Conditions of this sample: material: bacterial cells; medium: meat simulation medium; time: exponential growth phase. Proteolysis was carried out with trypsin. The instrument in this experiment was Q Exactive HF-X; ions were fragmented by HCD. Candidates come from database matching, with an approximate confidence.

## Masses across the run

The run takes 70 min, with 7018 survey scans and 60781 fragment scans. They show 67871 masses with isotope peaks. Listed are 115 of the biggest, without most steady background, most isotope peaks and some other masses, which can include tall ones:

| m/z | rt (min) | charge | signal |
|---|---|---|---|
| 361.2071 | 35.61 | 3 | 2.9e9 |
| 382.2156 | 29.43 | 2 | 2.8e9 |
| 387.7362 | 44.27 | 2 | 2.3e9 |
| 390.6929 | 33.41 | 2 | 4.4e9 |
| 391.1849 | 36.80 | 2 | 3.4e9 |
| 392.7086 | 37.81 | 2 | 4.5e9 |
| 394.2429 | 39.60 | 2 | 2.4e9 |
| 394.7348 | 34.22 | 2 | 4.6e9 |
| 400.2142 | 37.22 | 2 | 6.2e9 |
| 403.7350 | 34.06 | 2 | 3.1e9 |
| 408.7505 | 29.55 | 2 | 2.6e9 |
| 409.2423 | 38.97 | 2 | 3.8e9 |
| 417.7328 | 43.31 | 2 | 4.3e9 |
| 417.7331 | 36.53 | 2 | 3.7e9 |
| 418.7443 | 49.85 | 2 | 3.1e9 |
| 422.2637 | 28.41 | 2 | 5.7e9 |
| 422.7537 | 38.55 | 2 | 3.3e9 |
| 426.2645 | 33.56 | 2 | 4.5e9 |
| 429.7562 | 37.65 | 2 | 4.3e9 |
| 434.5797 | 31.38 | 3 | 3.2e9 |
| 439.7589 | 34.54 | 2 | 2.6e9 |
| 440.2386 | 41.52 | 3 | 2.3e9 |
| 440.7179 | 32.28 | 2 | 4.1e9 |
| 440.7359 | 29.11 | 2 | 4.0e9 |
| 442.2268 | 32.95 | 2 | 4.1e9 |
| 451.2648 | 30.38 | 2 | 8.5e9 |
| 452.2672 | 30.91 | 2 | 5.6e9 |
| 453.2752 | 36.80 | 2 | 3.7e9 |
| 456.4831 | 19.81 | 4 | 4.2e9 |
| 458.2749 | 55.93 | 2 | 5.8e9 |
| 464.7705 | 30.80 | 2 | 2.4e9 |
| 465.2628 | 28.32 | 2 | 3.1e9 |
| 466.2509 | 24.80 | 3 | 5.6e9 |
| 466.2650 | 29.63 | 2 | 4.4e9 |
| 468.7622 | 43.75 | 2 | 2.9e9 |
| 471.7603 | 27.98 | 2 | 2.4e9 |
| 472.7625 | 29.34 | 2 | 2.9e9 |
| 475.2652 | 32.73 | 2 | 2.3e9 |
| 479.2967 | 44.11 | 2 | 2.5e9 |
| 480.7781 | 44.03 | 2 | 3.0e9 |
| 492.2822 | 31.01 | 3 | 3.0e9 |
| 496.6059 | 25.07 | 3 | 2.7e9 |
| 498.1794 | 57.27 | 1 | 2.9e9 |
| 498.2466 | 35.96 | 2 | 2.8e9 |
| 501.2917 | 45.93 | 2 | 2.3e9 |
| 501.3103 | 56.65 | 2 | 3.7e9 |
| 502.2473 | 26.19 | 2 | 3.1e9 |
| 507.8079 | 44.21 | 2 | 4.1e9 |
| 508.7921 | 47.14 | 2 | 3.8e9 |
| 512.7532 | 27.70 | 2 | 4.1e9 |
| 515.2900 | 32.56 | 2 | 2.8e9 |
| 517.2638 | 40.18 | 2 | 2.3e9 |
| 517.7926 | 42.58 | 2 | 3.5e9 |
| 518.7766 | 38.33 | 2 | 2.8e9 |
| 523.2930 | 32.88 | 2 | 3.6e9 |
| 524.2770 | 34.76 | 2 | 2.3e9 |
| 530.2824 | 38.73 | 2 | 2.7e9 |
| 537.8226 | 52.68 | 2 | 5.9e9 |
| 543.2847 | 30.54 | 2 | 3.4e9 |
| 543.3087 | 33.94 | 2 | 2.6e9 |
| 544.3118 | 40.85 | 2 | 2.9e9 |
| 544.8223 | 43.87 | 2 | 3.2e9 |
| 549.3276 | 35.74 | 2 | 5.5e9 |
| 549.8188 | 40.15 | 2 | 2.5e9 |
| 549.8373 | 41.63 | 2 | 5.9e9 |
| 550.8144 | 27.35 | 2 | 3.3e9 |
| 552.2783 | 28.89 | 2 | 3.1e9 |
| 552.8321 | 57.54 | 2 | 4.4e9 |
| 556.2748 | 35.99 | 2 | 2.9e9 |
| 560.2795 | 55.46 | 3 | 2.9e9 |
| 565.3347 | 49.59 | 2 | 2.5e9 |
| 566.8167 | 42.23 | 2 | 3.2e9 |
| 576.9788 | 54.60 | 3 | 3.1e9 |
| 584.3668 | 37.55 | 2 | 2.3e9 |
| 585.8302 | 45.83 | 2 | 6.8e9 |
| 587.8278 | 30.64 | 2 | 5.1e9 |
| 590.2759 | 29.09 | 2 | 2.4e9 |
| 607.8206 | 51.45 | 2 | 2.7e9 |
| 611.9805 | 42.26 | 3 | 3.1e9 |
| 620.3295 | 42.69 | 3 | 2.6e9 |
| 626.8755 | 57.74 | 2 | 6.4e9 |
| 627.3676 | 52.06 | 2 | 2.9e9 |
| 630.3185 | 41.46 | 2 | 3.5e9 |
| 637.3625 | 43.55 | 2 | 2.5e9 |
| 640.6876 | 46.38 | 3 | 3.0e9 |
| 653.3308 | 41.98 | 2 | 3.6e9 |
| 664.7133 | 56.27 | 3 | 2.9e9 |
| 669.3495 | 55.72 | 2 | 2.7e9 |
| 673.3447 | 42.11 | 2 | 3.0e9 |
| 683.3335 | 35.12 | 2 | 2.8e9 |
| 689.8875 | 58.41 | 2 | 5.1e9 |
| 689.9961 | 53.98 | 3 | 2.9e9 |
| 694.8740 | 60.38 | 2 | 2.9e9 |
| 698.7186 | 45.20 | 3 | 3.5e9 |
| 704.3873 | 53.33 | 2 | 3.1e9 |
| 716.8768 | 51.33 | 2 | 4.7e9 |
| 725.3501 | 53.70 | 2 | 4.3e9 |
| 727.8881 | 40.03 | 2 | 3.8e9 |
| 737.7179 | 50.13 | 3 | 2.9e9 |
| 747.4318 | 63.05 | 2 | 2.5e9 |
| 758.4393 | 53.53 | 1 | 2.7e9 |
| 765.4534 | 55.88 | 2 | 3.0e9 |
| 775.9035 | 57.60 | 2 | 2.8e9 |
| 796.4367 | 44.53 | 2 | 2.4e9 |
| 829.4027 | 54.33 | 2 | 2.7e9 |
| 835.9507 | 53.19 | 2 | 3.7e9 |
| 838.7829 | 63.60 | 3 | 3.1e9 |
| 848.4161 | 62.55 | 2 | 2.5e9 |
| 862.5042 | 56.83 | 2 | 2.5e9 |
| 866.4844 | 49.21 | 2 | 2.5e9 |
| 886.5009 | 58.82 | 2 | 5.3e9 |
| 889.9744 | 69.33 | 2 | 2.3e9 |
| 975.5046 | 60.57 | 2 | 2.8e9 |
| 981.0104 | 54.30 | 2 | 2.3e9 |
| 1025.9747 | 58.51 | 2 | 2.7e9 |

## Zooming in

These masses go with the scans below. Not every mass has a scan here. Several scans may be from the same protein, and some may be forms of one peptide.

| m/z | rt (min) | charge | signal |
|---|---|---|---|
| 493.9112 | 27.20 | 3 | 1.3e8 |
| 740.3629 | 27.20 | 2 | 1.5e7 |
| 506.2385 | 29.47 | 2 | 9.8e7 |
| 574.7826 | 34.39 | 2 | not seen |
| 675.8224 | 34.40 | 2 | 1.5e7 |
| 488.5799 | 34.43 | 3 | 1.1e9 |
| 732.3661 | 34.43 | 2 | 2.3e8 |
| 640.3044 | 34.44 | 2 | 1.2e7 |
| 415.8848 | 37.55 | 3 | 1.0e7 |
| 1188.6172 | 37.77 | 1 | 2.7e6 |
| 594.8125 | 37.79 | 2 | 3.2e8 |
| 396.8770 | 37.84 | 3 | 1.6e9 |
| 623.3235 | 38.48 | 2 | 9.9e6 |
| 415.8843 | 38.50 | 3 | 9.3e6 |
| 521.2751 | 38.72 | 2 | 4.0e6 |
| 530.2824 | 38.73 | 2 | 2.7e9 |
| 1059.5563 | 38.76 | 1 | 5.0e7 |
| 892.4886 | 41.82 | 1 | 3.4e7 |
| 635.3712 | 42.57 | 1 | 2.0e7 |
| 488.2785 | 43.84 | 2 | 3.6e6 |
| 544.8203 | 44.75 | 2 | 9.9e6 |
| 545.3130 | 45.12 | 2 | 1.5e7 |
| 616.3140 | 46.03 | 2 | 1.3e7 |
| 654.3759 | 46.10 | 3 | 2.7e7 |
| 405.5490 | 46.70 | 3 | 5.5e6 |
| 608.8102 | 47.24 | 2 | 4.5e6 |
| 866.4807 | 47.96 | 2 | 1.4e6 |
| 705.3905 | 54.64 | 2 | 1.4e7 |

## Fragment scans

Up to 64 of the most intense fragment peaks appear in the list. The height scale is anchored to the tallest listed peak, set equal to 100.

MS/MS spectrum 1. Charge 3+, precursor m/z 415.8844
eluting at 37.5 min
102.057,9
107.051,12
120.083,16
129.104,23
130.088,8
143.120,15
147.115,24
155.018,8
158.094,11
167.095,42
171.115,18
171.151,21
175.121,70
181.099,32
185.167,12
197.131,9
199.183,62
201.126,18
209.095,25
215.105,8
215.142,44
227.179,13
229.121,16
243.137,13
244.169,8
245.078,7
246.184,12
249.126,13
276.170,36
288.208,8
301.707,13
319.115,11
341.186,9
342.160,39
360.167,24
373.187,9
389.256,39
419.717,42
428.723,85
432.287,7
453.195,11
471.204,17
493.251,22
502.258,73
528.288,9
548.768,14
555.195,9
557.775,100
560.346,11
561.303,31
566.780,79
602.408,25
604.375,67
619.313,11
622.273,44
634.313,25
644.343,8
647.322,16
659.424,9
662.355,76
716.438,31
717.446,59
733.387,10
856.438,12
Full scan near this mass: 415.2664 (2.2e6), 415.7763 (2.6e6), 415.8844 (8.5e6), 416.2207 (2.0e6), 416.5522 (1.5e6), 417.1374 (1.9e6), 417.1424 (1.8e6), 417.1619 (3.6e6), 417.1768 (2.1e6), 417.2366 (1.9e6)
Top candidate: IEFH[Carbamidomethyl]TGDTLR (leaning, 75%)
Peak assignments:
| m/z | ion |
|---|---|
| 102.057 | immonium E |
| 120.083 | immonium F |
| 158.094 | y1-NH3 |
| 175.121 | y1 |
| 215.142 | a2 |
| 243.137 | b2 |
| 288.208 | y2 |
| 342.160 | int. FH[Carbamidomethyl] |
| 389.256 | y3 |
| 419.717 | y7-H2O^2 |
| 428.723 | y7^2 |
| 453.195 | int. EFH[Carbamidomethyl]-H2O |
| 471.204 | int. EFH[Carbamidomethyl] |
| 493.251 | y8-H2O^2 |
| 502.258 | y8^2 |
| 557.775 | y9-H2O^2 |
| 561.303 | y5 |
| 566.780 | y9^2 |
| 644.343 | y6-H2O |
| 662.355 | y6 |
| 856.438 | y7 |

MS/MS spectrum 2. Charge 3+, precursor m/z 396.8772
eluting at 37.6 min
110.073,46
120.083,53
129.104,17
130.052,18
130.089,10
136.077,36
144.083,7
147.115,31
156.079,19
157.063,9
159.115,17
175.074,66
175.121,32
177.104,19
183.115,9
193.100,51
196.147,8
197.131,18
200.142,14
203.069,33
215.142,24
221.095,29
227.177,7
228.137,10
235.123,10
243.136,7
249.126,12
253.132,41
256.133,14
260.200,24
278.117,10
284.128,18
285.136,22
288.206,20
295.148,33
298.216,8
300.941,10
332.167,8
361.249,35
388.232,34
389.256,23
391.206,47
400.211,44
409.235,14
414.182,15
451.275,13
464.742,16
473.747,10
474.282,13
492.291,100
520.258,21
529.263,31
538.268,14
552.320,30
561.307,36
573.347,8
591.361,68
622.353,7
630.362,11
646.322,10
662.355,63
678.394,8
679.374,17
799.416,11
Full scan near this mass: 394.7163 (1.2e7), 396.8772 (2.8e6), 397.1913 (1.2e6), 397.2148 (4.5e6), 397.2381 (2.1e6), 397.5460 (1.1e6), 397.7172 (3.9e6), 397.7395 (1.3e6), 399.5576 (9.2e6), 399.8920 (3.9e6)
Top candidate: IEFHTGDTLR (confident, 99%)
Peak assignments:
| m/z | ion |
|---|---|
| 110.073 | immonium H |
| 120.083 | immonium F |
| 175.121 | y1 |
| 215.142 | a2 |
| 243.136 | b2 |
| 288.206 | y2 |
| 389.256 | y3 |
| 391.206 | y7-H2O^2 |
| 400.211 | y7^2 |
| 414.182 | int. EFH |
| 464.742 | y8-H2O^2 |
| 473.747 | y8^2 |
| 529.263 | y9-H2O^2 |
| 538.268 | y9^2 |
| 561.307 | y5 |
| 662.355 | y6 |
| 799.416 | y7 |
Further peaks fit a co-eluting peptide: DSVMTLK, 2+, precursor 397.22. Ions: y1 147.115, b2 203.069, y2 260.200, y3 361.249, y4 492.291, y5 591.361, y6 678.394

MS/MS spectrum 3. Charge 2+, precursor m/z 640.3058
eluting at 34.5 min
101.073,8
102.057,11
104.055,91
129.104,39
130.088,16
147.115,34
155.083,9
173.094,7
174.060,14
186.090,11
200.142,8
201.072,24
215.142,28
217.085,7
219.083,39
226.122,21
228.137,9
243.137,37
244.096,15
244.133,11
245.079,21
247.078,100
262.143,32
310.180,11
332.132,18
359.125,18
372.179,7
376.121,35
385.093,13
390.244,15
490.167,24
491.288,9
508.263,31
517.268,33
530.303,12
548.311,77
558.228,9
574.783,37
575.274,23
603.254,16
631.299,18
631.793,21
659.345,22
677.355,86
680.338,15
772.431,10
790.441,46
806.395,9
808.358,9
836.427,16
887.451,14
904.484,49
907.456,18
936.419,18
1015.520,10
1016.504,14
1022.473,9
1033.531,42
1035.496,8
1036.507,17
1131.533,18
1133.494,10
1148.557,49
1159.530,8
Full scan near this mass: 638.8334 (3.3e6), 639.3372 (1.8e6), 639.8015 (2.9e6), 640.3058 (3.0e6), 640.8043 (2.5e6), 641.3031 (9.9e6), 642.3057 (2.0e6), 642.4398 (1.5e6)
Top candidate: MDENLEGTKDK (confident, 99%)
Peak assignments:
| m/z | ion |
|---|---|
| 102.057 | immonium E |
| 104.055 | immonium M |
| 129.104 | y1-H2O |
| 130.088 | y1-NH3 |
| 147.115 | y1 |
| 200.142 | int. NL-CO |
| 215.142 | int. LE-CO |
| 217.085 | int. DE-CO |
| 219.083 | a2 |
| 228.137 | int. NL |
| 243.137 | int. LE |
| 244.096 | int. EN |
| 244.133 | y2-H2O |
| 245.079 | int. DE |
| 247.078 | b2 |
| 262.143 | y2 |
| 359.125 | int. DEN |
| 376.121 | b3 |
| 390.244 | y3 |
| 490.167 | b4 |
| 491.288 | y4 |
| 508.263 | y9-H2O^2 |
| 517.268 | y9^2 |
| 530.303 | y5-H2O |
| 548.311 | y5 |
| 574.783 | y10^2 |
| 603.254 | b5 |
| 631.299 | precursor-H2O^2 |
| 631.793 | precursor-NH3^2 |
| 659.345 | y6-H2O |
| 677.355 | y6 |
| 772.431 | y7-H2O |
| 790.441 | y7 |
| 887.451 | y8-NH3 |
| 904.484 | y8 |
| 1015.520 | y9-H2O |
| 1016.504 | y9-NH3 |
| 1033.531 | y9 |
| 1131.533 | y10-NH3 |
| 1133.494 | b10 |
| 1148.557 | y10 |

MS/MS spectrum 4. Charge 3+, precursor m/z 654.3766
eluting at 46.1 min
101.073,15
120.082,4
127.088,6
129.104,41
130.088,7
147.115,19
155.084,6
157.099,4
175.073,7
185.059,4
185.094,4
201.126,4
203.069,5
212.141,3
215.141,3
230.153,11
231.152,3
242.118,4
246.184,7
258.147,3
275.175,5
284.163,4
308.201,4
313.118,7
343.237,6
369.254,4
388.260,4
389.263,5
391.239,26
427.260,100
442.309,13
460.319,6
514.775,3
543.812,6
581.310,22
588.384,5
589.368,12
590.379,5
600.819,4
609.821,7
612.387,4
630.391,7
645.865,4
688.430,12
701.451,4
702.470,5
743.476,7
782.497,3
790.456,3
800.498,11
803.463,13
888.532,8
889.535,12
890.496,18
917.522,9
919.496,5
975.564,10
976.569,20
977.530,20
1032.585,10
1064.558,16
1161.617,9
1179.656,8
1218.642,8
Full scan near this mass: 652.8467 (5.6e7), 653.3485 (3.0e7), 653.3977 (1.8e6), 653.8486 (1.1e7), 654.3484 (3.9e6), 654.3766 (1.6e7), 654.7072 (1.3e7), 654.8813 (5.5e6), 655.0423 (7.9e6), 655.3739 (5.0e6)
Top candidate: TKIVSTLGPSSSDVETIVK (confident, 99%)
Peak assignments:
| m/z | ion |
|---|---|
| 129.104 | y1-H2O |
| 130.088 | y1-NH3 |
| 147.115 | y1 |
| 212.141 | b2-H2O |
| 230.153 | b2 |
| 242.118 | int. GPS |
| 246.184 | y2 |
| 343.237 | b3 |
| 442.309 | b4 |
| 460.319 | y4 |
| 581.310 | y11^2 |
| 589.368 | y5 |
| 600.819 | y12-H2O^2 |
| 609.821 | y12^2 |
| 612.387 | b6-H2O |
| 630.391 | b6 |
| 688.430 | y6 |
| 743.476 | b7 |
| 782.497 | b8-H2O |
| 800.498 | b8 |
| 803.463 | y7 |
| 890.496 | y8 |
| 977.530 | y9 |
| 1064.558 | y10 |
| 1161.617 | y11 |
| 1218.642 | y12 |

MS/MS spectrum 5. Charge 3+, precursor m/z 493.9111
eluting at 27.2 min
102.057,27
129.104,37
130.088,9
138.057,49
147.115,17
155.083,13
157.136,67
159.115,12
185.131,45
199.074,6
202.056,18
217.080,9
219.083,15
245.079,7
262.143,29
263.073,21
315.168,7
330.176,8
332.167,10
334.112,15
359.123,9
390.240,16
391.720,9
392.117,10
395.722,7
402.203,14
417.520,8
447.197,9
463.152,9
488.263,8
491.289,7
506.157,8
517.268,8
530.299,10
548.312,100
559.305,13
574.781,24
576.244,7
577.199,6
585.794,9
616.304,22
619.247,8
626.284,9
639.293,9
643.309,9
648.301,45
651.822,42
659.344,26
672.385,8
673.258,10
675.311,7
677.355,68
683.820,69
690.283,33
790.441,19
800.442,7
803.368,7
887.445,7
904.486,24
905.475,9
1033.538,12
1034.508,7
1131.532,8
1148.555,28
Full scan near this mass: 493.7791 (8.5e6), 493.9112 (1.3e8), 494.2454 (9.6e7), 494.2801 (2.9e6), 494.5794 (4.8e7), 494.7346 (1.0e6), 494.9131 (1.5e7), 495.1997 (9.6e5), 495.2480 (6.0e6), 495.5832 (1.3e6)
Relative to scan 3, the neutral mass is about 200.11 Da heavier. The peaks in common include that scan's y5, y6, y7, y8, y9, y9^2, y10 and y10^2. Shifted by that mass: that scan's b2 to 447.197 (b4 here), b3 to 576.244 (b5 here), b4 to 690.283 (b6 here), b5 to 803.368 (b7 here).
Top candidate: IAM[Oxidation]DENLEGTKDK (confident, 99%)
Peak assignments:
| m/z | ion |
|---|---|
| 102.057 | immonium E |
| 129.104 | y1-H2O |
| 130.088 | y1-NH3 |
| 147.115 | y1 |
| 157.136 | a2 |
| 185.131 | b2 |
| 219.083 | int. AM[Oxidation] |
| 245.079 | int. DE |
| 262.143 | y2 |
| 263.073 | int. M[Oxidation]D |
| 330.176 | y6-H2O^2 |
| 332.167 | b3 |
| 334.112 | int. AM[Oxidation]D |
| 359.123 | int. DEN |
| 390.240 | y3 |
| 392.117 | int. M[Oxidation]DE |
| 395.722 | y7^2 |
| 402.203 | int. GTKD |
| 447.197 | b4 |
| 463.152 | int. AM[Oxidation]DE |
| 491.289 | y4 |
| 517.268 | y9^2 |
| 530.299 | y5-H2O |
| 548.312 | y5 |
| 574.781 | y10^2 |
| 576.244 | b5 |
| 616.304 | y11-CH4SO^2 |
| 626.284 | b6-CH4SO |
| 639.293 | y11-H2O^2 |
| 648.301 | y11^2 |
| 651.822 | y12-CH4SO^2 |
| 659.344 | y6-H2O |
| 673.258 | b6-NH3 |
| 675.311 | y12-NH3^2 |
| 677.355 | y6 |
| 683.820 | y12^2 |
| 690.283 | b6 |
| 790.441 | y7 |
| 803.368 | b7 |
| 904.486 | y8 |
| 1033.538 | y9 |
| 1131.532 | y10-NH3 |
| 1148.555 | y10 |
Further peaks fit a co-eluting peptide: SVQIAGQQR, 2+, precursor 493.78. Ions: b3 315.168, y4 488.263, y5 559.305, y6 672.385, y7 800.442

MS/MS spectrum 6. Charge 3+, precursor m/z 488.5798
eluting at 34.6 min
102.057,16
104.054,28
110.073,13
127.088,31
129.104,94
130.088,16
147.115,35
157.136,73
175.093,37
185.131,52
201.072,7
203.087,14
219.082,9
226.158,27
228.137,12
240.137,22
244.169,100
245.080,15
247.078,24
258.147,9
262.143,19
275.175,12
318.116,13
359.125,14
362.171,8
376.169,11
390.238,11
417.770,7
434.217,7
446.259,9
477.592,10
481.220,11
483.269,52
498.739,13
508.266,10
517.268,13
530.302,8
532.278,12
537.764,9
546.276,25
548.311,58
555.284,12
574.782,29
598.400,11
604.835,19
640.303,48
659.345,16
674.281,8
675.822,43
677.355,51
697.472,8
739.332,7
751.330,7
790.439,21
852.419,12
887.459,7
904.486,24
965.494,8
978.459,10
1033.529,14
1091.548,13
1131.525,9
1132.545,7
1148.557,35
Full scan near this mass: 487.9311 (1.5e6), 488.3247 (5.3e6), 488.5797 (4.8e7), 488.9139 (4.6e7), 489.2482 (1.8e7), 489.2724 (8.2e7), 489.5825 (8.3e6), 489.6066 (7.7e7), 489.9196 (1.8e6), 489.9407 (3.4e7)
Compared with scan 5, the neutral mass is about 15.99 Da lighter. The peaks in common include scan 5's y5, y6, y7, y8, y9, y9^2, y10 and y10^2. Shifted by that mass, divided by the ion's charge: scan 5's y11^2 to 640.303, y12^2 to 675.822.
Top candidate: IAMDENLEGTKDK (confident, 99%)
Peak assignments:
| m/z | ion |
|---|---|
| 102.057 | immonium E |
| 104.054 | immonium M |
| 129.104 | y1-H2O |
| 130.088 | y1-NH3 |
| 147.115 | y1 |
| 157.136 | a2 |
| 175.093 | int. AM-CO |
| 185.131 | b2 |
| 203.087 | int. AM |
| 219.082 | int. MD-CO |
| 228.137 | int. NL |
| 245.080 | int. DE |
| 247.078 | int. MD |
| 262.143 | y2 |
| 318.116 | int. AMD |
| 359.125 | int. DEN |
| 390.238 | y3 |
| 508.266 | y9-H2O^2 |
| 517.268 | y9^2 |
| 530.302 | y5-H2O |
| 548.311 | y5 |
| 574.782 | y10^2 |
| 640.303 | y11^2 |
| 659.345 | y6-H2O |
| 675.822 | y12^2 |
| 677.355 | y6 |
| 790.439 | y7 |
| 887.459 | y8-NH3 |
| 904.486 | y8 |
| 1033.529 | y9 |
| 1131.525 | y10-NH3 |
| 1148.557 | y10 |

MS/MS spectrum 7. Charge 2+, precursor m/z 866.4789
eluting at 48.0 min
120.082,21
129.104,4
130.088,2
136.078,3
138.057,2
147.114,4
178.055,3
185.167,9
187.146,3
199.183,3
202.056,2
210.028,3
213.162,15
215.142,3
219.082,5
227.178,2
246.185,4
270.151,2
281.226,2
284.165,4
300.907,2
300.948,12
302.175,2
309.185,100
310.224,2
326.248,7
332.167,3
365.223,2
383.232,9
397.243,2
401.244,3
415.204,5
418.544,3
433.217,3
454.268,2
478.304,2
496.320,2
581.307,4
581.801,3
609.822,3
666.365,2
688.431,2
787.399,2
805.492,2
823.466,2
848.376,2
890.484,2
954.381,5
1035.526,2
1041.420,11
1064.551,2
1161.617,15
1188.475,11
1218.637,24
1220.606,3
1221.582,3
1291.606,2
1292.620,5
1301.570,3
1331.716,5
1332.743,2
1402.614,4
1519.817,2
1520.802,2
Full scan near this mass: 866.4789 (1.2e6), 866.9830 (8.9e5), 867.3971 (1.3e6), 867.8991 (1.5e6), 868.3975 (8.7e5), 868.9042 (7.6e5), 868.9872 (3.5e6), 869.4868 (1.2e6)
Against scan 4, this peptide measures about 229.16 Da lighter. Recurring here: scan 4's y2, y6, y8, y10, y11, y11^2, y12 and y12^2.
Top candidate: IVSTLGPSSSDVETIVK (fairly confident, 90%)
Peak assignments:
| m/z | ion |
|---|---|
| 129.104 | y1-H2O |
| 130.088 | y1-NH3 |
| 147.114 | y1 |
| 185.167 | a2 |
| 213.162 | b2 |
| 246.185 | y2 |
| 284.165 | int. STL-H2O |
| 302.175 | int. STL |
| 383.232 | b4-H2O |
| 401.244 | b4 |
| 496.320 | b5-H2O |
| 581.307 | y11^2 |
| 609.822 | y12^2 |
| 666.365 | y13^2 |
| 688.431 | y6 |
| 890.484 | y8 |
| 1064.551 | y10 |
| 1161.617 | y11 |
| 1218.637 | y12 |
| 1331.716 | y13 |
| 1519.817 | y15 |

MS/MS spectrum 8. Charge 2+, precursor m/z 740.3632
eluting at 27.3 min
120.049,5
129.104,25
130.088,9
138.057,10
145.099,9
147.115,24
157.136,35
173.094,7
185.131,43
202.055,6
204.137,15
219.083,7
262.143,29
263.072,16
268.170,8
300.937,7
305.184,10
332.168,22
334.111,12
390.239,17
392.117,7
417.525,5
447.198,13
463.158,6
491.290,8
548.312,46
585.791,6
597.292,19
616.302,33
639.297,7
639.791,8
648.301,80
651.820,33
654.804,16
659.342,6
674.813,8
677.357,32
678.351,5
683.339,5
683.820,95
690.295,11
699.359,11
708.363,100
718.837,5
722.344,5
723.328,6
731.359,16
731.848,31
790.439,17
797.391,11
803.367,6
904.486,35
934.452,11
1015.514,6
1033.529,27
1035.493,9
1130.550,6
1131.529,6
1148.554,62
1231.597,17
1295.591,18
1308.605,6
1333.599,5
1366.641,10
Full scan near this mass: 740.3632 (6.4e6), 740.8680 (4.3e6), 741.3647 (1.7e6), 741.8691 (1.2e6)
Same neutral mass as scan 5, at another charge and at about the same time. Recurring here: that scan's y5, y6, y7, y8, y9, y10, y11^2 and y12^2.
Top candidate: IAM[Oxidation]DENLEGTKDK (confident, 99%)
Peak assignments:
| m/z | ion |
|---|---|
| 129.104 | y1-H2O |
| 130.088 | y1-NH3 |
| 147.115 | y1 |
| 157.136 | a2 |
| 185.131 | b2 |
| 219.083 | int. AM[Oxidation] |
| 262.143 | y2 |
| 263.072 | int. M[Oxidation]D |
| 268.170 | b3-CH4SO |
| 332.168 | b3 |
| 334.111 | int. AM[Oxidation]D |
| 390.239 | y3 |
| 392.117 | int. M[Oxidation]DE |
| 447.198 | b4 |
| 463.158 | int. AM[Oxidation]DE |
| 491.290 | y4 |
| 548.312 | y5 |
| 616.302 | y11-CH4SO^2 |
| 639.297 | y11-H2O^2 |
| 639.791 | y11-NH3^2 |
| 648.301 | y11^2 |
| 651.820 | y12-CH4SO^2 |
| 659.342 | y6-H2O |
| 674.813 | y12-H2O^2 |
| 677.357 | y6 |
| 683.820 | y12^2 |
| 708.363 | precursor-CH4SO^2 |
| 731.359 | precursor-H2O^2 |
| 731.848 | precursor-NH3^2 |
| 790.439 | y7 |
| 803.367 | b7 |
| 904.486 | y8 |
| 1015.514 | y9-H2O |
| 1033.529 | y9 |
| 1130.550 | y10-H2O |
| 1131.529 | y10-NH3 |
| 1148.554 | y10 |
| 1231.597 | y11-CH4SO |
| 1295.591 | y11 |
| 1333.599 | b12 |
| 1366.641 | y12 |

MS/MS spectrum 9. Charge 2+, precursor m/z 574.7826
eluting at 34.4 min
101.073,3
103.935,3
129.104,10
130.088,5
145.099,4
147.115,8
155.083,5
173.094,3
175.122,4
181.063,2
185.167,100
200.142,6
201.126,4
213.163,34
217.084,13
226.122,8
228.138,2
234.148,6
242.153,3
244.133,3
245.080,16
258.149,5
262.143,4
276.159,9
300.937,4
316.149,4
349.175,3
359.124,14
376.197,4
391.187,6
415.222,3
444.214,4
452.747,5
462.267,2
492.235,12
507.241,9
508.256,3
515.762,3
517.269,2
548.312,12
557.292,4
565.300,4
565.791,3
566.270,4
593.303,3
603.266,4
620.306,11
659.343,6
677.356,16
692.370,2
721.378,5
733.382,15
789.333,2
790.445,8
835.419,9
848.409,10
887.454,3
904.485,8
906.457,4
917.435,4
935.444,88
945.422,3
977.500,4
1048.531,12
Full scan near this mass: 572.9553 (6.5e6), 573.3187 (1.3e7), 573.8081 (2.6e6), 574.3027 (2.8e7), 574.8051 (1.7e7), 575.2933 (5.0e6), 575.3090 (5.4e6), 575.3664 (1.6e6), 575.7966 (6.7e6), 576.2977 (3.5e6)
Against scan 3, the neutral mass is about 131.05 Da lighter. Shared peaks include that scan's y1, y2, y5, y6, y7, y8 and y9^2. Moved by the same mass: scan 3's b3 to 245.080 (b2 here), b4 to 359.124 (b3 here).
Top candidate: DENLEGTKDK (confident, 99%)
Peak assignments:
| m/z | ion |
|---|---|
| 129.104 | y1-H2O |
| 130.088 | y1-NH3 |
| 147.115 | y1 |
| 217.084 | a2 |
| 244.133 | y2-H2O |
| 245.080 | b2 |
| 262.143 | y2 |
| 359.124 | b3 |
| 444.214 | b8^2 |
| 452.747 | y8^2 |
| 517.269 | y9^2 |
| 548.312 | y5 |
| 566.270 | precursor-NH3^2 |
| 659.343 | y6-H2O |
| 677.356 | y6 |
| 790.445 | y7 |
| 887.454 | y8-NH3 |
| 904.485 | y8 |

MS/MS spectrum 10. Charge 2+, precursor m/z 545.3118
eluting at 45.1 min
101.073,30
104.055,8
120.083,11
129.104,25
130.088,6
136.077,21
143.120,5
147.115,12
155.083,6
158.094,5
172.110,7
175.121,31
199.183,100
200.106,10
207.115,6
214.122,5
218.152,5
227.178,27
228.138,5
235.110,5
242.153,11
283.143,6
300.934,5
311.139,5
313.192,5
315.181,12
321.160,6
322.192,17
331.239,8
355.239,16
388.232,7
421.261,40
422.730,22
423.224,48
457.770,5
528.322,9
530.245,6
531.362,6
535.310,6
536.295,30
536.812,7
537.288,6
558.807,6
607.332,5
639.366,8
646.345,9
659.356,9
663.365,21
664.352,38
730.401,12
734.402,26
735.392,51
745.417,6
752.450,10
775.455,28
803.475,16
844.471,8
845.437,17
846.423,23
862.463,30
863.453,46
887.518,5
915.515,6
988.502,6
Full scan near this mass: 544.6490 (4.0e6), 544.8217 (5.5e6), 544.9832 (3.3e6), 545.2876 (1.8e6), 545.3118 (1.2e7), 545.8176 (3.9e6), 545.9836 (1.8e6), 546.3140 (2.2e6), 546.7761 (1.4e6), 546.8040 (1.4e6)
Top candidate: LIQAGAN[Deamidated]VFR (confident, 98%)
Peak assignments:
| m/z | ion |
|---|---|
| 101.073 | immonium Q |
| 120.083 | immonium F |
| 158.094 | y1-NH3 |
| 172.110 | int. QA-CO |
| 175.121 | y1 |
| 199.183 | a2 |
| 200.106 | int. QA |
| 227.178 | b2 |
| 242.153 | int. IQ |
| 313.192 | int. IQA |
| 322.192 | y2 |
| 355.239 | b3 |
| 421.261 | y3 |
| 536.295 | y4 |
| 607.332 | y5 |
| 664.352 | y6 |
| 735.392 | y7 |
| 846.423 | y8-NH3 |
| 863.453 | y8 |

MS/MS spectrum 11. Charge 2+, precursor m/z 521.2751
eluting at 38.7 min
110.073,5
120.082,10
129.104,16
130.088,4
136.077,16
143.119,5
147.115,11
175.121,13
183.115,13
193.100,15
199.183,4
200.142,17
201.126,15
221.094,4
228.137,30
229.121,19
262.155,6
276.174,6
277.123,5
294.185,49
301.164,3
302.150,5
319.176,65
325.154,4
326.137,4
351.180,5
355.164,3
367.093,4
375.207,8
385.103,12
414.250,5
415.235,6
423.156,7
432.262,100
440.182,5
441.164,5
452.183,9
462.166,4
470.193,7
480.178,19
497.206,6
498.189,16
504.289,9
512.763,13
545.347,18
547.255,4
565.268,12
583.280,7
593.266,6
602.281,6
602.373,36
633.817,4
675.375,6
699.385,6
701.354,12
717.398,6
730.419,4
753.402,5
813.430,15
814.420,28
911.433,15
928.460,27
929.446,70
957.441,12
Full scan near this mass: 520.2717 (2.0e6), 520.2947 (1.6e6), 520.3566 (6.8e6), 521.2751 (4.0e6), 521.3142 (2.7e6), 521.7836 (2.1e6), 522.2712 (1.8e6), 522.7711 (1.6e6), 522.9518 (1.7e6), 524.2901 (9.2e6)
Top candidate: IDND[Dehydrated]GILGSR (leaning, 80%)
Peak assignments:
| m/z | ion |
|---|---|
| 175.121 | y1 |
| 201.126 | a2 |
| 229.121 | b2 |
| 262.155 | y2 |
| 301.164 | y3-H2O |
| 302.150 | y3-NH3 |
| 319.176 | y3 |
| 325.154 | b3-H2O |
| 326.137 | b3-NH3 |
| 414.250 | y4-H2O |
| 415.235 | y4-NH3 |
| 423.156 | b4-NH3 |
| 432.262 | y4 |
| 440.182 | b4 |
| 480.178 | b5-NH3 |
| 497.206 | b5 |
| 512.763 | precursor-NH3^2 |
| 545.347 | y5 |
| 593.266 | b6-NH3 |
| 602.373 | y6 |
| 699.385 | y7 |
| 813.430 | y8 |
| 911.433 | y9-NH3 |
| 928.460 | y9 |

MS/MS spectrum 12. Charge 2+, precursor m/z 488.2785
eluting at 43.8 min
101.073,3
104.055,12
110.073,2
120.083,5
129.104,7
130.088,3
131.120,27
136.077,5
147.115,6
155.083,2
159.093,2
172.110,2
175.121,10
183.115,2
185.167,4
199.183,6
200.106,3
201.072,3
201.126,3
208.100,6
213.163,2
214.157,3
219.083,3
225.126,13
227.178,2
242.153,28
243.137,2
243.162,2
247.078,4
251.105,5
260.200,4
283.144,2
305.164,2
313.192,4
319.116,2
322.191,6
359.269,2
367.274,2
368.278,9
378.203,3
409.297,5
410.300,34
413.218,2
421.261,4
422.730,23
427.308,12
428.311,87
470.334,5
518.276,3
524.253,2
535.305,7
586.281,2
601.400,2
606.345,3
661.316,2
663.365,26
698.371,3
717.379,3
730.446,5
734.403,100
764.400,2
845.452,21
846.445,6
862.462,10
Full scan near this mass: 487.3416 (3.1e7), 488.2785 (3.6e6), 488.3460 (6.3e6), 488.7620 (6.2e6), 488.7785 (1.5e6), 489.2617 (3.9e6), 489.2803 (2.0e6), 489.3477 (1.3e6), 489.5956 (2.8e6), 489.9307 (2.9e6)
Compared with scan 10, this peptide measures about 114.07 Da lighter. Shared peaks include that scan's y1, y2 and y3.
Top candidate: IQAGANVFR (confident, 99%)
Peak assignments:
| m/z | ion |
|---|---|
| 101.073 | immonium Q |
| 120.083 | immonium F |
| 175.121 | y1 |
| 200.106 | int. AGA |
| 214.157 | a2 |
| 225.126 | b2-NH3 |
| 242.153 | b2 |
| 305.164 | y2-NH3 |
| 313.192 | b3 |
| 322.191 | y2 |
| 421.261 | y3 |
| 518.276 | y4-NH3 |
| 535.305 | y4 |
| 606.345 | y5 |
| 663.365 | y6 |
| 717.379 | y7-NH3 |
| 734.403 | y7 |
| 862.462 | y8 |

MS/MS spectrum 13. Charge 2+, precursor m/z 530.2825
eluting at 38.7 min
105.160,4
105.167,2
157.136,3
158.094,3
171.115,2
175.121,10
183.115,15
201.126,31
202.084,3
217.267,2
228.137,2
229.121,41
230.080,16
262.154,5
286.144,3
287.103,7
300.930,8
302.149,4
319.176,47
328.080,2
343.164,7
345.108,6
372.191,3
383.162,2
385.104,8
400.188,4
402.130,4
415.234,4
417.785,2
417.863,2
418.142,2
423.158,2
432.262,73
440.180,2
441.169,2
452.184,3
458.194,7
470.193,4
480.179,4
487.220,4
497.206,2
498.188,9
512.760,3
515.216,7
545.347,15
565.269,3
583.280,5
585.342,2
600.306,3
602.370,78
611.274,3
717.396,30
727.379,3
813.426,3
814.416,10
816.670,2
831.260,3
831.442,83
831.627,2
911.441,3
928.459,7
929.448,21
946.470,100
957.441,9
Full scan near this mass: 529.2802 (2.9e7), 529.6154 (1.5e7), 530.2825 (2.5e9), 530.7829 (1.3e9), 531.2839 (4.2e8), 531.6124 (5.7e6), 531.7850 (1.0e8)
Top candidate: IDNDGILGSR (confident, 99%)
Peak assignments:
| m/z | ion |
|---|---|
| 158.094 | y1-NH3 |
| 171.115 | int. GI |
| 175.121 | y1 |
| 201.126 | a2 |
| 202.084 | int. DN-CO |
| 229.121 | b2 |
| 230.080 | int. DN |
| 262.154 | y2 |
| 286.144 | int. DGI |
| 287.103 | int. NDG |
| 302.149 | y3-NH3 |
| 319.176 | y3 |
| 343.164 | b3 |
| 345.108 | int. DND |
| 400.188 | int. NDGI |
| 402.130 | int. DNDG |
| 415.234 | y4-NH3 |
| 432.262 | y4 |
| 440.180 | b4-H2O |
| 441.169 | b4-NH3 |
| 458.194 | b4 |
| 487.220 | a5 |
| 497.206 | b5-H2O |
| 498.188 | b5-NH3 |
| 515.216 | b5 |
| 545.347 | y5 |
| 585.342 | y6-NH3 |
| 602.370 | y6 |
| 611.274 | b6-NH3 |
| 717.396 | y7 |
| 813.426 | y8-H2O |
| 814.416 | y8-NH3 |
| 831.442 | y8 |
| 928.459 | y9-H2O |
| 929.448 | y9-NH3 |
| 946.470 | y9 |

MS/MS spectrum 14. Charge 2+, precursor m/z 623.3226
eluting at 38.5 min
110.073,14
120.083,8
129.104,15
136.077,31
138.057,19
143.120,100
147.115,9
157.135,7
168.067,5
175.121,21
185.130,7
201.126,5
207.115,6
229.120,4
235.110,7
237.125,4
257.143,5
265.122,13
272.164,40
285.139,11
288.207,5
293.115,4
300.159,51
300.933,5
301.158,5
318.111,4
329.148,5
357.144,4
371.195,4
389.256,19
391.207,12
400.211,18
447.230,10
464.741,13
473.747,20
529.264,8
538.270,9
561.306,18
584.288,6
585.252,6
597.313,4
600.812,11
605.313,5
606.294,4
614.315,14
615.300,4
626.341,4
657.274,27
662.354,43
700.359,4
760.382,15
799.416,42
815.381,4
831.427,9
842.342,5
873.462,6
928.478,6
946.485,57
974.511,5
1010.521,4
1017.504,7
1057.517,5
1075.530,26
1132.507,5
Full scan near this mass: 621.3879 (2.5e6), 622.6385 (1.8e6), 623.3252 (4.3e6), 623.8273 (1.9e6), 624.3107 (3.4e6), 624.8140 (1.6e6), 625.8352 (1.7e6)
Compared with scan 2, this peptide measures about 57.02 Da heavier. Shared peaks include that scan's y2, y3, y5, y6, y7, y7^2, y8^2 and y9^2. Shifted by that mass: that scan's b2 to 300.159.
Top candidate: [Carbamidomethyl]-IEFHTGDTLR (fairly confident, 90%)
Peak assignments:
| m/z | ion |
|---|---|
| 110.073 | immonium H |
| 120.083 | immonium F |
| 143.120 | a1 |
| 175.121 | y1 |
| 257.143 | int. FH-CO |
| 272.164 | a2 |
| 285.139 | int. FH |
| 288.207 | y2 |
| 300.159 | b2 |
| 389.256 | y3 |
| 391.207 | y7-H2O^2 |
| 400.211 | y7^2 |
| 447.230 | b3 |
| 464.741 | y8-H2O^2 |
| 473.747 | y8^2 |
| 529.264 | y9-H2O^2 |
| 538.270 | y9^2 |
| 561.306 | y5 |
| 584.288 | b4 |
| 614.315 | precursor-H2O^2 |
| 662.354 | y6 |
| 799.416 | y7 |
| 928.478 | y8-H2O |
| 946.485 | y8 |
| 1057.517 | y9-H2O |
| 1075.530 | y9 |

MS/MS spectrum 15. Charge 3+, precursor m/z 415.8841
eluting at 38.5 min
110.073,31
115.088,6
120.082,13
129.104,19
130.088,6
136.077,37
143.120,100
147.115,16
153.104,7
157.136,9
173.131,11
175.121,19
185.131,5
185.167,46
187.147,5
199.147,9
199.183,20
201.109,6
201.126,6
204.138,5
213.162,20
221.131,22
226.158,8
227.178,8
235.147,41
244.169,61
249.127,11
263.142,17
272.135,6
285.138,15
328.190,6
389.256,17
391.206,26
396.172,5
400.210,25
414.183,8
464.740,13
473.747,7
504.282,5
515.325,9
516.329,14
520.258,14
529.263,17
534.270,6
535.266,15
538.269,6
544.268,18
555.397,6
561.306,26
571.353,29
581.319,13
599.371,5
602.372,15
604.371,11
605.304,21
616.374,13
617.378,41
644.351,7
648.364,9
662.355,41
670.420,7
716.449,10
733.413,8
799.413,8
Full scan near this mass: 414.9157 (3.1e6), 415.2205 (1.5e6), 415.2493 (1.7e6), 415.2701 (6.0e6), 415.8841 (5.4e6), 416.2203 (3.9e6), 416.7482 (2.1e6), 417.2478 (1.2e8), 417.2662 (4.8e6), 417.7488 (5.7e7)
The same neutral mass as scan 14, at another charge and at about the same time. Shared peaks include scan 14's y1, y3, y5, y6, y7, y7^2, y8^2 and y9^2.
Top candidate: [Carbamidomethyl]-IEFHTGDTLR (leaning, 80%)
Peak assignments:
| m/z | ion |
|---|---|
| 110.073 | immonium H |
| 120.082 | immonium F |
| 143.120 | a1 |
| 175.121 | y1 |
| 389.256 | y3 |
| 391.206 | y7-H2O^2 |
| 396.172 | int. EFH-H2O |
| 400.210 | y7^2 |
| 414.183 | int. EFH |
| 464.740 | y8-H2O^2 |
| 473.747 | y8^2 |
| 504.282 | y4 |
| 529.263 | y9-H2O^2 |
| 538.269 | y9^2 |
| 561.306 | y5 |
| 662.355 | y6 |
| 799.413 | y7 |

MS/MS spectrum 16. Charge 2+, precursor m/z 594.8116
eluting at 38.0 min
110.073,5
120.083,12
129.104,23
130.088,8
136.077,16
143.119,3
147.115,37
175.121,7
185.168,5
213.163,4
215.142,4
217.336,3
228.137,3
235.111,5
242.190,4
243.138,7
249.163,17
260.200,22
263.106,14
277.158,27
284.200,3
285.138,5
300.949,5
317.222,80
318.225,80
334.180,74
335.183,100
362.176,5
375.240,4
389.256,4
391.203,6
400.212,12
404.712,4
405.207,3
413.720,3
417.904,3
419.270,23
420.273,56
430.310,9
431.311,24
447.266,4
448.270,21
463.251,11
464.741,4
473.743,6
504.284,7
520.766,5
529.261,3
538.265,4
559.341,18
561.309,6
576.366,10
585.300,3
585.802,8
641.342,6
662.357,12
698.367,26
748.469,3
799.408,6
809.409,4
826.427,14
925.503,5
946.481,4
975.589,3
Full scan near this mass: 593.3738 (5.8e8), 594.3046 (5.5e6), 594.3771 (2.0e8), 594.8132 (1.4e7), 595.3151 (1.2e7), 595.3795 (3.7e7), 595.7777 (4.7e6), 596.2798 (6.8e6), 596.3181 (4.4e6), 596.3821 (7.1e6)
The same neutral mass as scan 2, at another charge and at about the same time. Shared peaks include that scan's y1, y3, y5, y6, y7, y7^2, y8^2 and y9^2.
Top candidate: IEFHTGDTLR (fairly confident, 90%)
Peak assignments:
| m/z | ion |
|---|---|
| 110.073 | immonium H |
| 120.083 | immonium F |
| 175.121 | y1 |
| 215.142 | a2 |
| 243.138 | b2 |
| 389.256 | y3 |
| 391.203 | y7-H2O^2 |
| 400.212 | y7^2 |
| 464.741 | y8-H2O^2 |
| 473.743 | y8^2 |
| 504.284 | y4 |
| 529.261 | y9-H2O^2 |
| 538.265 | y9^2 |
| 561.309 | y5 |
| 585.802 | precursor-H2O^2 |
| 662.357 | y6 |
| 799.408 | y7 |
| 946.481 | y8 |

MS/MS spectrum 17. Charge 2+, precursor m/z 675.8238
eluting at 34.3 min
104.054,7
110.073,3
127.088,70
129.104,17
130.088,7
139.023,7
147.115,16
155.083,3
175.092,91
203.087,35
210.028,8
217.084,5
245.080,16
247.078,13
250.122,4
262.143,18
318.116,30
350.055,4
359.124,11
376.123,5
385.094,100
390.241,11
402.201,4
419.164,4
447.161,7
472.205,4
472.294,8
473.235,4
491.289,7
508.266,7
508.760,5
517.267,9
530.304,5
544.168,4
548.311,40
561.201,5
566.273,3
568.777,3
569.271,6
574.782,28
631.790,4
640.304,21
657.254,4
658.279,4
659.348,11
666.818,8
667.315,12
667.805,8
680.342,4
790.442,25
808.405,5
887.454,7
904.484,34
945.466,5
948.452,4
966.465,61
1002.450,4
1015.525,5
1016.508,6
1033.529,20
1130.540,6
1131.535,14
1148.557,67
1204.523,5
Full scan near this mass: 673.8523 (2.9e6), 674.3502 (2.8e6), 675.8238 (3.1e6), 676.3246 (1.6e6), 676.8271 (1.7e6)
Against scan 3, the neutral mass is about 71.04 Da heavier. Shared peaks include scan 3's y4, y5, y7, y8, y9, y9^2, y10 and y10^2. Shifted by that mass: that scan's b2 to 318.116 (b3 here), b3 to 447.161 (b4 here), b4 to 561.201 (b5 here), b10 to 1204.523 (b11 here).
Top candidate: AMDENLEGTKDK (confident, 99%)
Peak assignments:
| m/z | ion |
|---|---|
| 104.054 | immonium M |
| 129.104 | y1-H2O |
| 130.088 | y1-NH3 |
| 147.115 | y1 |
| 175.092 | a2 |
| 203.087 | b2 |
| 217.084 | int. DE-CO |
| 245.080 | int. DE |
| 247.078 | int. MD |
| 262.143 | y2 |
| 318.116 | b3 |
| 359.124 | int. DEN |
| 376.123 | int. MDE |
| 390.241 | y3 |
| 402.201 | int. GTKD |
| 419.164 | a4 |
| 447.161 | b4 |
| 491.289 | y4 |
| 508.266 | y9-H2O^2 |
| 508.760 | y9-NH3^2 |
| 517.267 | y9^2 |
| 530.304 | y5-H2O |
| 548.311 | y5 |
| 561.201 | b5 |
| 566.273 | y10-NH3^2 |
| 574.782 | y10^2 |
| 631.790 | y11-NH3^2 |
| 640.304 | y11^2 |
| 659.348 | y6-H2O |
| 666.818 | precursor-H2O^2 |
| 667.315 | precursor-NH3^2 |
| 790.442 | y7 |
| 887.454 | y8-NH3 |
| 904.484 | y8 |
| 1015.525 | y9-H2O |
| 1016.508 | y9-NH3 |
| 1033.529 | y9 |
| 1130.540 | y10-H2O |
| 1131.535 | y10-NH3 |
| 1148.557 | y10 |
| 1204.523 | b11 |

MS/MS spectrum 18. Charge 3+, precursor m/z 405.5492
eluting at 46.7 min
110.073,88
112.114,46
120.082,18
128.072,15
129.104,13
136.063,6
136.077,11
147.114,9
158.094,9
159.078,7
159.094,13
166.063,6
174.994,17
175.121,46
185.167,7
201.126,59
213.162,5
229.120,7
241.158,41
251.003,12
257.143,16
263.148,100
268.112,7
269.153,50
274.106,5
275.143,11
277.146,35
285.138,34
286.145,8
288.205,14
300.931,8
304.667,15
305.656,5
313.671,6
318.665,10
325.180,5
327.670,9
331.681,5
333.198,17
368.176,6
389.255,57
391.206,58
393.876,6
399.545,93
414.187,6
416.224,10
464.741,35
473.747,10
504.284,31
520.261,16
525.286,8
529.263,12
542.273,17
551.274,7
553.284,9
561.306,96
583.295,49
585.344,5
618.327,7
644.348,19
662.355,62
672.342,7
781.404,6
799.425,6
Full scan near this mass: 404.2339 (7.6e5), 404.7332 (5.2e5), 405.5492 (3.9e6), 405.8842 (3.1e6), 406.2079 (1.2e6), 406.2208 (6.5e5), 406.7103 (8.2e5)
Relative to scan 2, the neutral mass is about 26.02 Da heavier. Shared peaks include that scan's y1, y2, y3, y5, y6 and y8^2. Shifted by that mass: that scan's b2 to 269.153.
Top candidate: [Delta:H(2)C(2)]-IEFHTGDTLR (fairly confident, 85%)
Peak assignments:
| m/z | ion |
|---|---|
| 110.073 | immonium H |
| 112.114 | a1 |
| 120.082 | immonium F |
| 158.094 | y1-NH3 |
| 159.078 | int. TG |
| 175.121 | y1 |
| 241.158 | a2 |
| 257.143 | int. FH-CO |
| 269.153 | b2 |
| 274.106 | int. TGD |
| 277.146 | b4^2 |
| 285.138 | int. FH |
| 288.205 | y2 |
| 318.665 | b5-H2O^2 |
| 327.670 | b5^2 |
| 331.681 | y6^2 |
| 389.255 | y3 |
| 391.206 | y7-H2O^2 |
| 399.545 | precursor-H2O^3 |
| 416.224 | b3 |
| 464.741 | y8-H2O^2 |
| 473.747 | y8^2 |
| 504.284 | y4 |
| 525.286 | a4 |
| 529.263 | y9-H2O^2 |
| 553.284 | b4 |
| 561.306 | y5 |
| 644.348 | y6-H2O |
| 662.355 | y6 |
| 781.404 | y7-H2O |

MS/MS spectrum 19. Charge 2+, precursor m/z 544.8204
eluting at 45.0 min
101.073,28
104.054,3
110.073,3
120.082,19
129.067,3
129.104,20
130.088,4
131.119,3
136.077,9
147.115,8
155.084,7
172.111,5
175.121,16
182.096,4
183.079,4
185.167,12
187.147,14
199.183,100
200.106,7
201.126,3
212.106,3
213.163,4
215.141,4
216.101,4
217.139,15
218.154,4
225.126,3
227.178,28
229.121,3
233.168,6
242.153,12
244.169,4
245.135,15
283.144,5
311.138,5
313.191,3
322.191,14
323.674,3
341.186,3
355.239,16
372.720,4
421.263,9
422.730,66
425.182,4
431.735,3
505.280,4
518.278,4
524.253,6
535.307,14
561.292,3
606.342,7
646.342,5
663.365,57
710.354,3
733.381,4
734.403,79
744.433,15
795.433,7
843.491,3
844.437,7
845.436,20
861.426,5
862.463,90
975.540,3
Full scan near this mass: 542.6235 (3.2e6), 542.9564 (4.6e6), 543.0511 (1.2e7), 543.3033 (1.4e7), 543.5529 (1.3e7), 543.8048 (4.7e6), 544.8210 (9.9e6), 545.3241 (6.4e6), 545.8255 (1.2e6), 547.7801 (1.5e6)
Compared with scan 10, this peptide measures about 0.98 Da lighter. The peaks in common include scan 10's b2, b3, y1, y2 and y3. Moved by the same mass: that scan's y4 to 535.307, y5 to 606.342, y6 to 663.365, y7 to 734.403, y8 to 862.463.
Top candidate: LIQAGANVFR (confident, 99%)
Peak assignments:
| m/z | ion |
|---|---|
| 101.073 | immonium Q |
| 120.082 | immonium F |
| 129.067 | int. AG |
| 172.111 | int. QA-CO |
| 175.121 | y1 |
| 199.183 | a2 |
| 200.106 | int. QA |
| 227.178 | b2 |
| 242.153 | int. IQ |
| 313.191 | int. IQA |
| 322.191 | y2 |
| 323.674 | y6-NH3^2 |
| 355.239 | b3 |
| 421.263 | y3 |
| 431.735 | y8^2 |
| 518.278 | y4-NH3 |
| 535.307 | y4 |
| 606.342 | y5 |
| 646.342 | y6-NH3 |
| 663.365 | y6 |
| 734.403 | y7 |
| 845.436 | y8-NH3 |
| 862.463 | y8 |
| 975.540 | y9 |

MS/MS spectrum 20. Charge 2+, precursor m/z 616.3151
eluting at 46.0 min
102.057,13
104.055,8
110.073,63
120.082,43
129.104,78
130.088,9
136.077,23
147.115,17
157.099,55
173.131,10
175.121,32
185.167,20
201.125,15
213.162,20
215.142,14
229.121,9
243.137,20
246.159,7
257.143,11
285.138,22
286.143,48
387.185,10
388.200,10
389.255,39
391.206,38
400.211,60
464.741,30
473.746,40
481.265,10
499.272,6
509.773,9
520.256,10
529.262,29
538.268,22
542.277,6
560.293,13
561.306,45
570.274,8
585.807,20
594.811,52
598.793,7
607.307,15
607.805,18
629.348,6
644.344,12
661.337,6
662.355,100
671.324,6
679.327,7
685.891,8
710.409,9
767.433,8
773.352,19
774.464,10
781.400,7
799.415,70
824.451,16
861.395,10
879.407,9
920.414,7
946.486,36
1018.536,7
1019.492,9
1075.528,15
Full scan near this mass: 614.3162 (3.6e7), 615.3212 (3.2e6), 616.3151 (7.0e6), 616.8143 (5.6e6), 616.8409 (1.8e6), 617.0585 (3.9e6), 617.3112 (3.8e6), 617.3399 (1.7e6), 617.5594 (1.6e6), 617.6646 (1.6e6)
Relative to scan 2, the neutral mass is about 43.01 Da heavier. The peaks in common include scan 2's y1, y3, y5, y6, y7, y7^2, y8^2 and y9^2. Moved by the same mass: that scan's b2 to 286.143.
Top candidate: [Carbamyl]-IEFHTGDTLR (fairly confident, 90%)
Peak assignments:
| m/z | ion |
|---|---|
| 102.057 | immonium E |
| 110.073 | immonium H |
| 120.082 | immonium F |
| 129.104 | a1 |
| 157.099 | b1 |
| 175.121 | y1 |
| 215.142 | int. TL |
| 257.143 | int. FH-CO |
| 285.138 | int. FH |
| 286.143 | b2 |
| 389.255 | y3 |
| 391.206 | y7-H2O^2 |
| 400.211 | y7^2 |
| 464.741 | y8-H2O^2 |
| 473.746 | y8^2 |
| 520.256 | b9-H2O^2 |
| 529.262 | y9-H2O^2 |
| 538.268 | y9^2 |
| 542.277 | a4 |
| 561.306 | y5 |
| 570.274 | b4 |
| 607.307 | precursor-H2O^2 |
| 607.805 | precursor-NH3^2 |
| 644.344 | y6-H2O |
| 662.355 | y6 |
| 671.324 | b5 |
| 781.400 | y7-H2O |
| 799.415 | y7 |
| 946.486 | y8 |
| 1075.528 | y9 |

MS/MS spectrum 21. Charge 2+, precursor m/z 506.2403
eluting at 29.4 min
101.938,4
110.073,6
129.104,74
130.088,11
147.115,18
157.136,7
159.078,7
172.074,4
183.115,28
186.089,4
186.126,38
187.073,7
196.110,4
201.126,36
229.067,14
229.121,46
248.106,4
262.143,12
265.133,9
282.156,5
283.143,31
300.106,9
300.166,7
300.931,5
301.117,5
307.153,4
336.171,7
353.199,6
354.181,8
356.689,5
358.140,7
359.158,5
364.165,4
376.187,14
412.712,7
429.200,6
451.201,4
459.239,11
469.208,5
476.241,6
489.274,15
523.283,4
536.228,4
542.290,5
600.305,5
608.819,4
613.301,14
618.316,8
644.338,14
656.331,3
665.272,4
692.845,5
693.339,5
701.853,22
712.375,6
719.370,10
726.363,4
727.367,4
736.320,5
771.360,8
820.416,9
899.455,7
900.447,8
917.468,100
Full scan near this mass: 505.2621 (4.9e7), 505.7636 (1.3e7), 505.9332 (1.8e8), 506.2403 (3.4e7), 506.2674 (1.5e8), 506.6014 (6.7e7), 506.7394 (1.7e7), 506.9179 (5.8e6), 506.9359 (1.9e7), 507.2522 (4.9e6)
Top candidate: MN[Ammonia-loss]AVHEAEK (tentative, 40%)
Peak assignments:
| m/z | ion |
|---|---|
| 110.073 | immonium H |
| 129.104 | y1-H2O |
| 130.088 | y1-NH3 |
| 147.115 | y1 |
| 229.067 | b2 |
| 300.106 | b3 |
| 307.153 | y5^2 |
| 356.689 | y6^2 |
| 476.241 | y4 |
| 536.228 | b5 |
| 613.301 | y5 |
| 665.272 | b6 |
| 712.375 | y6 |
| 736.320 | b7 |

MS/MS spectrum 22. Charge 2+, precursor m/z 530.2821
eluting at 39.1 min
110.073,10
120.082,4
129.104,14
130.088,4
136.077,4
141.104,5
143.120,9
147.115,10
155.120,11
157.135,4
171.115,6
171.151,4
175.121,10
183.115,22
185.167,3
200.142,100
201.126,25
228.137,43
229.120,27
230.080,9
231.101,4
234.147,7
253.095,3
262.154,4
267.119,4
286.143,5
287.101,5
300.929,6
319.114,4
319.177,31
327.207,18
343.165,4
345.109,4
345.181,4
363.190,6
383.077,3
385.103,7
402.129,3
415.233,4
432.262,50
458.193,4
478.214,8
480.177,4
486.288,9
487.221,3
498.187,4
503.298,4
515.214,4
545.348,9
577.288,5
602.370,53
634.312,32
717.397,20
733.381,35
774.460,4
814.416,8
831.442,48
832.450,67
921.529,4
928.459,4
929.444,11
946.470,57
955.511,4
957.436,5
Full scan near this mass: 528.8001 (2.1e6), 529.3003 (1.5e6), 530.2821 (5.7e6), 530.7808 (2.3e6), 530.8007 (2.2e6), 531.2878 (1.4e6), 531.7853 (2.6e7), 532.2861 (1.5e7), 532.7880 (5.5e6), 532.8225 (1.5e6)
The same precursor as scan 13 and at about the same time. Recurring here: scan 13's y2, y3, y4, y5, y6, y7, y8 and y9.
Top candidate: IDNDGILGSR (confident, 99%)
Peak assignments:
| m/z | ion |
|---|---|
| 143.120 | int. GI-CO |
| 171.115 | int. GI |
| 175.121 | y1 |
| 201.126 | a2 |
| 229.120 | b2 |
| 230.080 | int. DN |
| 262.154 | y2 |
| 286.143 | int. DGI |
| 287.101 | int. NDG |
| 319.177 | y3 |
| 343.165 | b3 |
| 345.109 | int. DND |
| 402.129 | int. DNDG |
| 415.233 | y4-NH3 |
| 432.262 | y4 |
| 458.193 | b4 |
| 487.221 | a5 |
| 498.187 | b5-NH3 |
| 515.214 | b5 |
| 545.348 | y5 |
| 602.370 | y6 |
| 717.397 | y7 |
| 814.416 | y8-NH3 |
| 831.442 | y8 |
| 928.459 | y9-H2O |
| 929.444 | y9-NH3 |
| 946.470 | y9 |
Further peaks fit a co-eluting peptide: NIVVGVDESK, 2+, precursor 530.29. Ions: y1 147.115, b2 228.137, y2 234.147, b3 327.207, y3 363.190, y5 577.288, y6 634.312, y7 733.381, y8 832.450

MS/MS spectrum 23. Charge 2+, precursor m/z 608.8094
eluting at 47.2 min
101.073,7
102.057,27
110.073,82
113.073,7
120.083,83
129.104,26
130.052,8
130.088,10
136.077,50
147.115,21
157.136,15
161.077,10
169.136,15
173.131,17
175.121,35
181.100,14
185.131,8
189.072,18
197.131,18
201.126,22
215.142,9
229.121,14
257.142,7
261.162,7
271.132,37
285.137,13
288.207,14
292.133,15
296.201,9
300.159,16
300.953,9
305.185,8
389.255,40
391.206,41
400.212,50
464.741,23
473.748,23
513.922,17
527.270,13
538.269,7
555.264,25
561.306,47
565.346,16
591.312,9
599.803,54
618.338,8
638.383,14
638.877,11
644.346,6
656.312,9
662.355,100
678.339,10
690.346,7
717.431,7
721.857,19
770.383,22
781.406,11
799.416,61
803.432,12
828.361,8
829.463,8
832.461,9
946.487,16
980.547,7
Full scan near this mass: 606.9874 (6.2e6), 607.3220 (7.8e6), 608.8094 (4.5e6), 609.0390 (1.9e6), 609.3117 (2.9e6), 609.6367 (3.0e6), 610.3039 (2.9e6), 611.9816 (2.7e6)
Relative to scan 2, the neutral mass is about 27.99 Da heavier. Recurring here: scan 2's y2, y3, y5, y6, y7, y7^2, y8^2 and y9^2. Shifted by that mass: that scan's b2 to 271.132.
Top candidate: [Formyl]-IEFHTGDTLR (fairly confident, 90%)
Peak assignments:
| m/z | ion |
|---|---|
| 102.057 | immonium E |
| 110.073 | immonium H |
| 120.083 | immonium F |
| 175.121 | y1 |
| 197.131 | int. TL-H2O |
| 215.142 | int. TL |
| 257.142 | int. FH-CO |
| 271.132 | b2 |
| 285.137 | int. FH |
| 288.207 | y2 |
| 389.255 | y3 |
| 391.206 | y7-H2O^2 |
| 400.212 | y7^2 |
| 464.741 | y8-H2O^2 |
| 473.748 | y8^2 |
| 527.270 | a4 |
| 538.269 | y9^2 |
| 555.264 | b4 |
| 561.306 | y5 |
| 599.803 | precursor-H2O^2 |
| 644.346 | y6-H2O |
| 656.312 | b5 |
| 662.355 | y6 |
| 781.406 | y7-H2O |
| 799.416 | y7 |
| 828.361 | b7 |
| 946.487 | y8 |

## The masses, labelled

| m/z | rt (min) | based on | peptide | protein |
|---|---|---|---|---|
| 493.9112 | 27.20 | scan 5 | IAM[Oxidation]DENLEGTKDK | pyk |
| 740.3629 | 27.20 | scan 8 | IAM[Oxidation]DENLEGTKDK | pyk |
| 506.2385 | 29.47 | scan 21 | MN[Ammonia-loss]AVHEAEK (only a guess) | pyk, if the peptide is right |
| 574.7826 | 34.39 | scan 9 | DENLEGTKDK | pyk |
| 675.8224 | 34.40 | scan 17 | AMDENLEGTKDK | pyk |
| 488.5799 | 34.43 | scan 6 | IAMDENLEGTKDK | pyk |
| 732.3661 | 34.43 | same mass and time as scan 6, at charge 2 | IAMDENLEGTKDK | pyk |
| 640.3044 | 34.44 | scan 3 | MDENLEGTKDK | pyk |
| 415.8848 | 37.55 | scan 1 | IEFH[Carbamidomethyl]TGDTLR (uncertain) | pyk, if the peptide is right |
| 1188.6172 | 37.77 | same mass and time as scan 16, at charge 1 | IEFHTGDTLR | pyk |
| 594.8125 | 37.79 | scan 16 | IEFHTGDTLR | pyk |
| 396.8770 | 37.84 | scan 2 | IEFHTGDTLR | pyk |
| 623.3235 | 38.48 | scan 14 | [Carbamidomethyl]-IEFHTGDTLR | pyk |
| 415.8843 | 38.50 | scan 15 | [Carbamidomethyl]-IEFHTGDTLR (uncertain) | pyk, if the peptide is right |
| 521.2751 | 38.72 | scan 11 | IDND[Dehydrated]GILGSR (uncertain) | pyk, if the peptide is right |
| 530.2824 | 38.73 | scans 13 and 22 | IDNDGILGSR | pyk |
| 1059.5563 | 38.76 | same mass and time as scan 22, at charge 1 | IDNDGILGSR | pyk |
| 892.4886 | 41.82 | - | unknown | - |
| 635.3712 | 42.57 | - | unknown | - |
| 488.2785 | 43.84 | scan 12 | IQAGANVFR | pyk |
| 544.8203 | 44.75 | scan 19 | LIQAGANVFR | pyk |
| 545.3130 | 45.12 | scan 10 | LIQAGAN[Deamidated]VFR | pyk |
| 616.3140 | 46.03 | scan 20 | [Carbamyl]-IEFHTGDTLR | pyk |
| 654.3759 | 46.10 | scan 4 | TKIVSTLGPSSSDVETIVK | pyk |
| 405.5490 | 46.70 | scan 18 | [Delta:H(2)C(2)]-IEFHTGDTLR | pyk |
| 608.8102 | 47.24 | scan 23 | [Formyl]-IEFHTGDTLR | pyk |
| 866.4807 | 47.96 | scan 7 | IVSTLGPSSSDVETIVK | pyk |
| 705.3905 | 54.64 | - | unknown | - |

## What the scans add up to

- Scans 2, 3, 4, 5, 6, 7, 8, 9, 10, 12, 13, 14, 16, 17, 18, 19, 20, 22 and 23: 10 peptides of Pyruvate kinase (pyk, A0AB35G0F5). These scans cover residues 4-32, 82-104 and 147-156 of its 473 residues. Scans 1, 11, 15 and 21 may belong here too.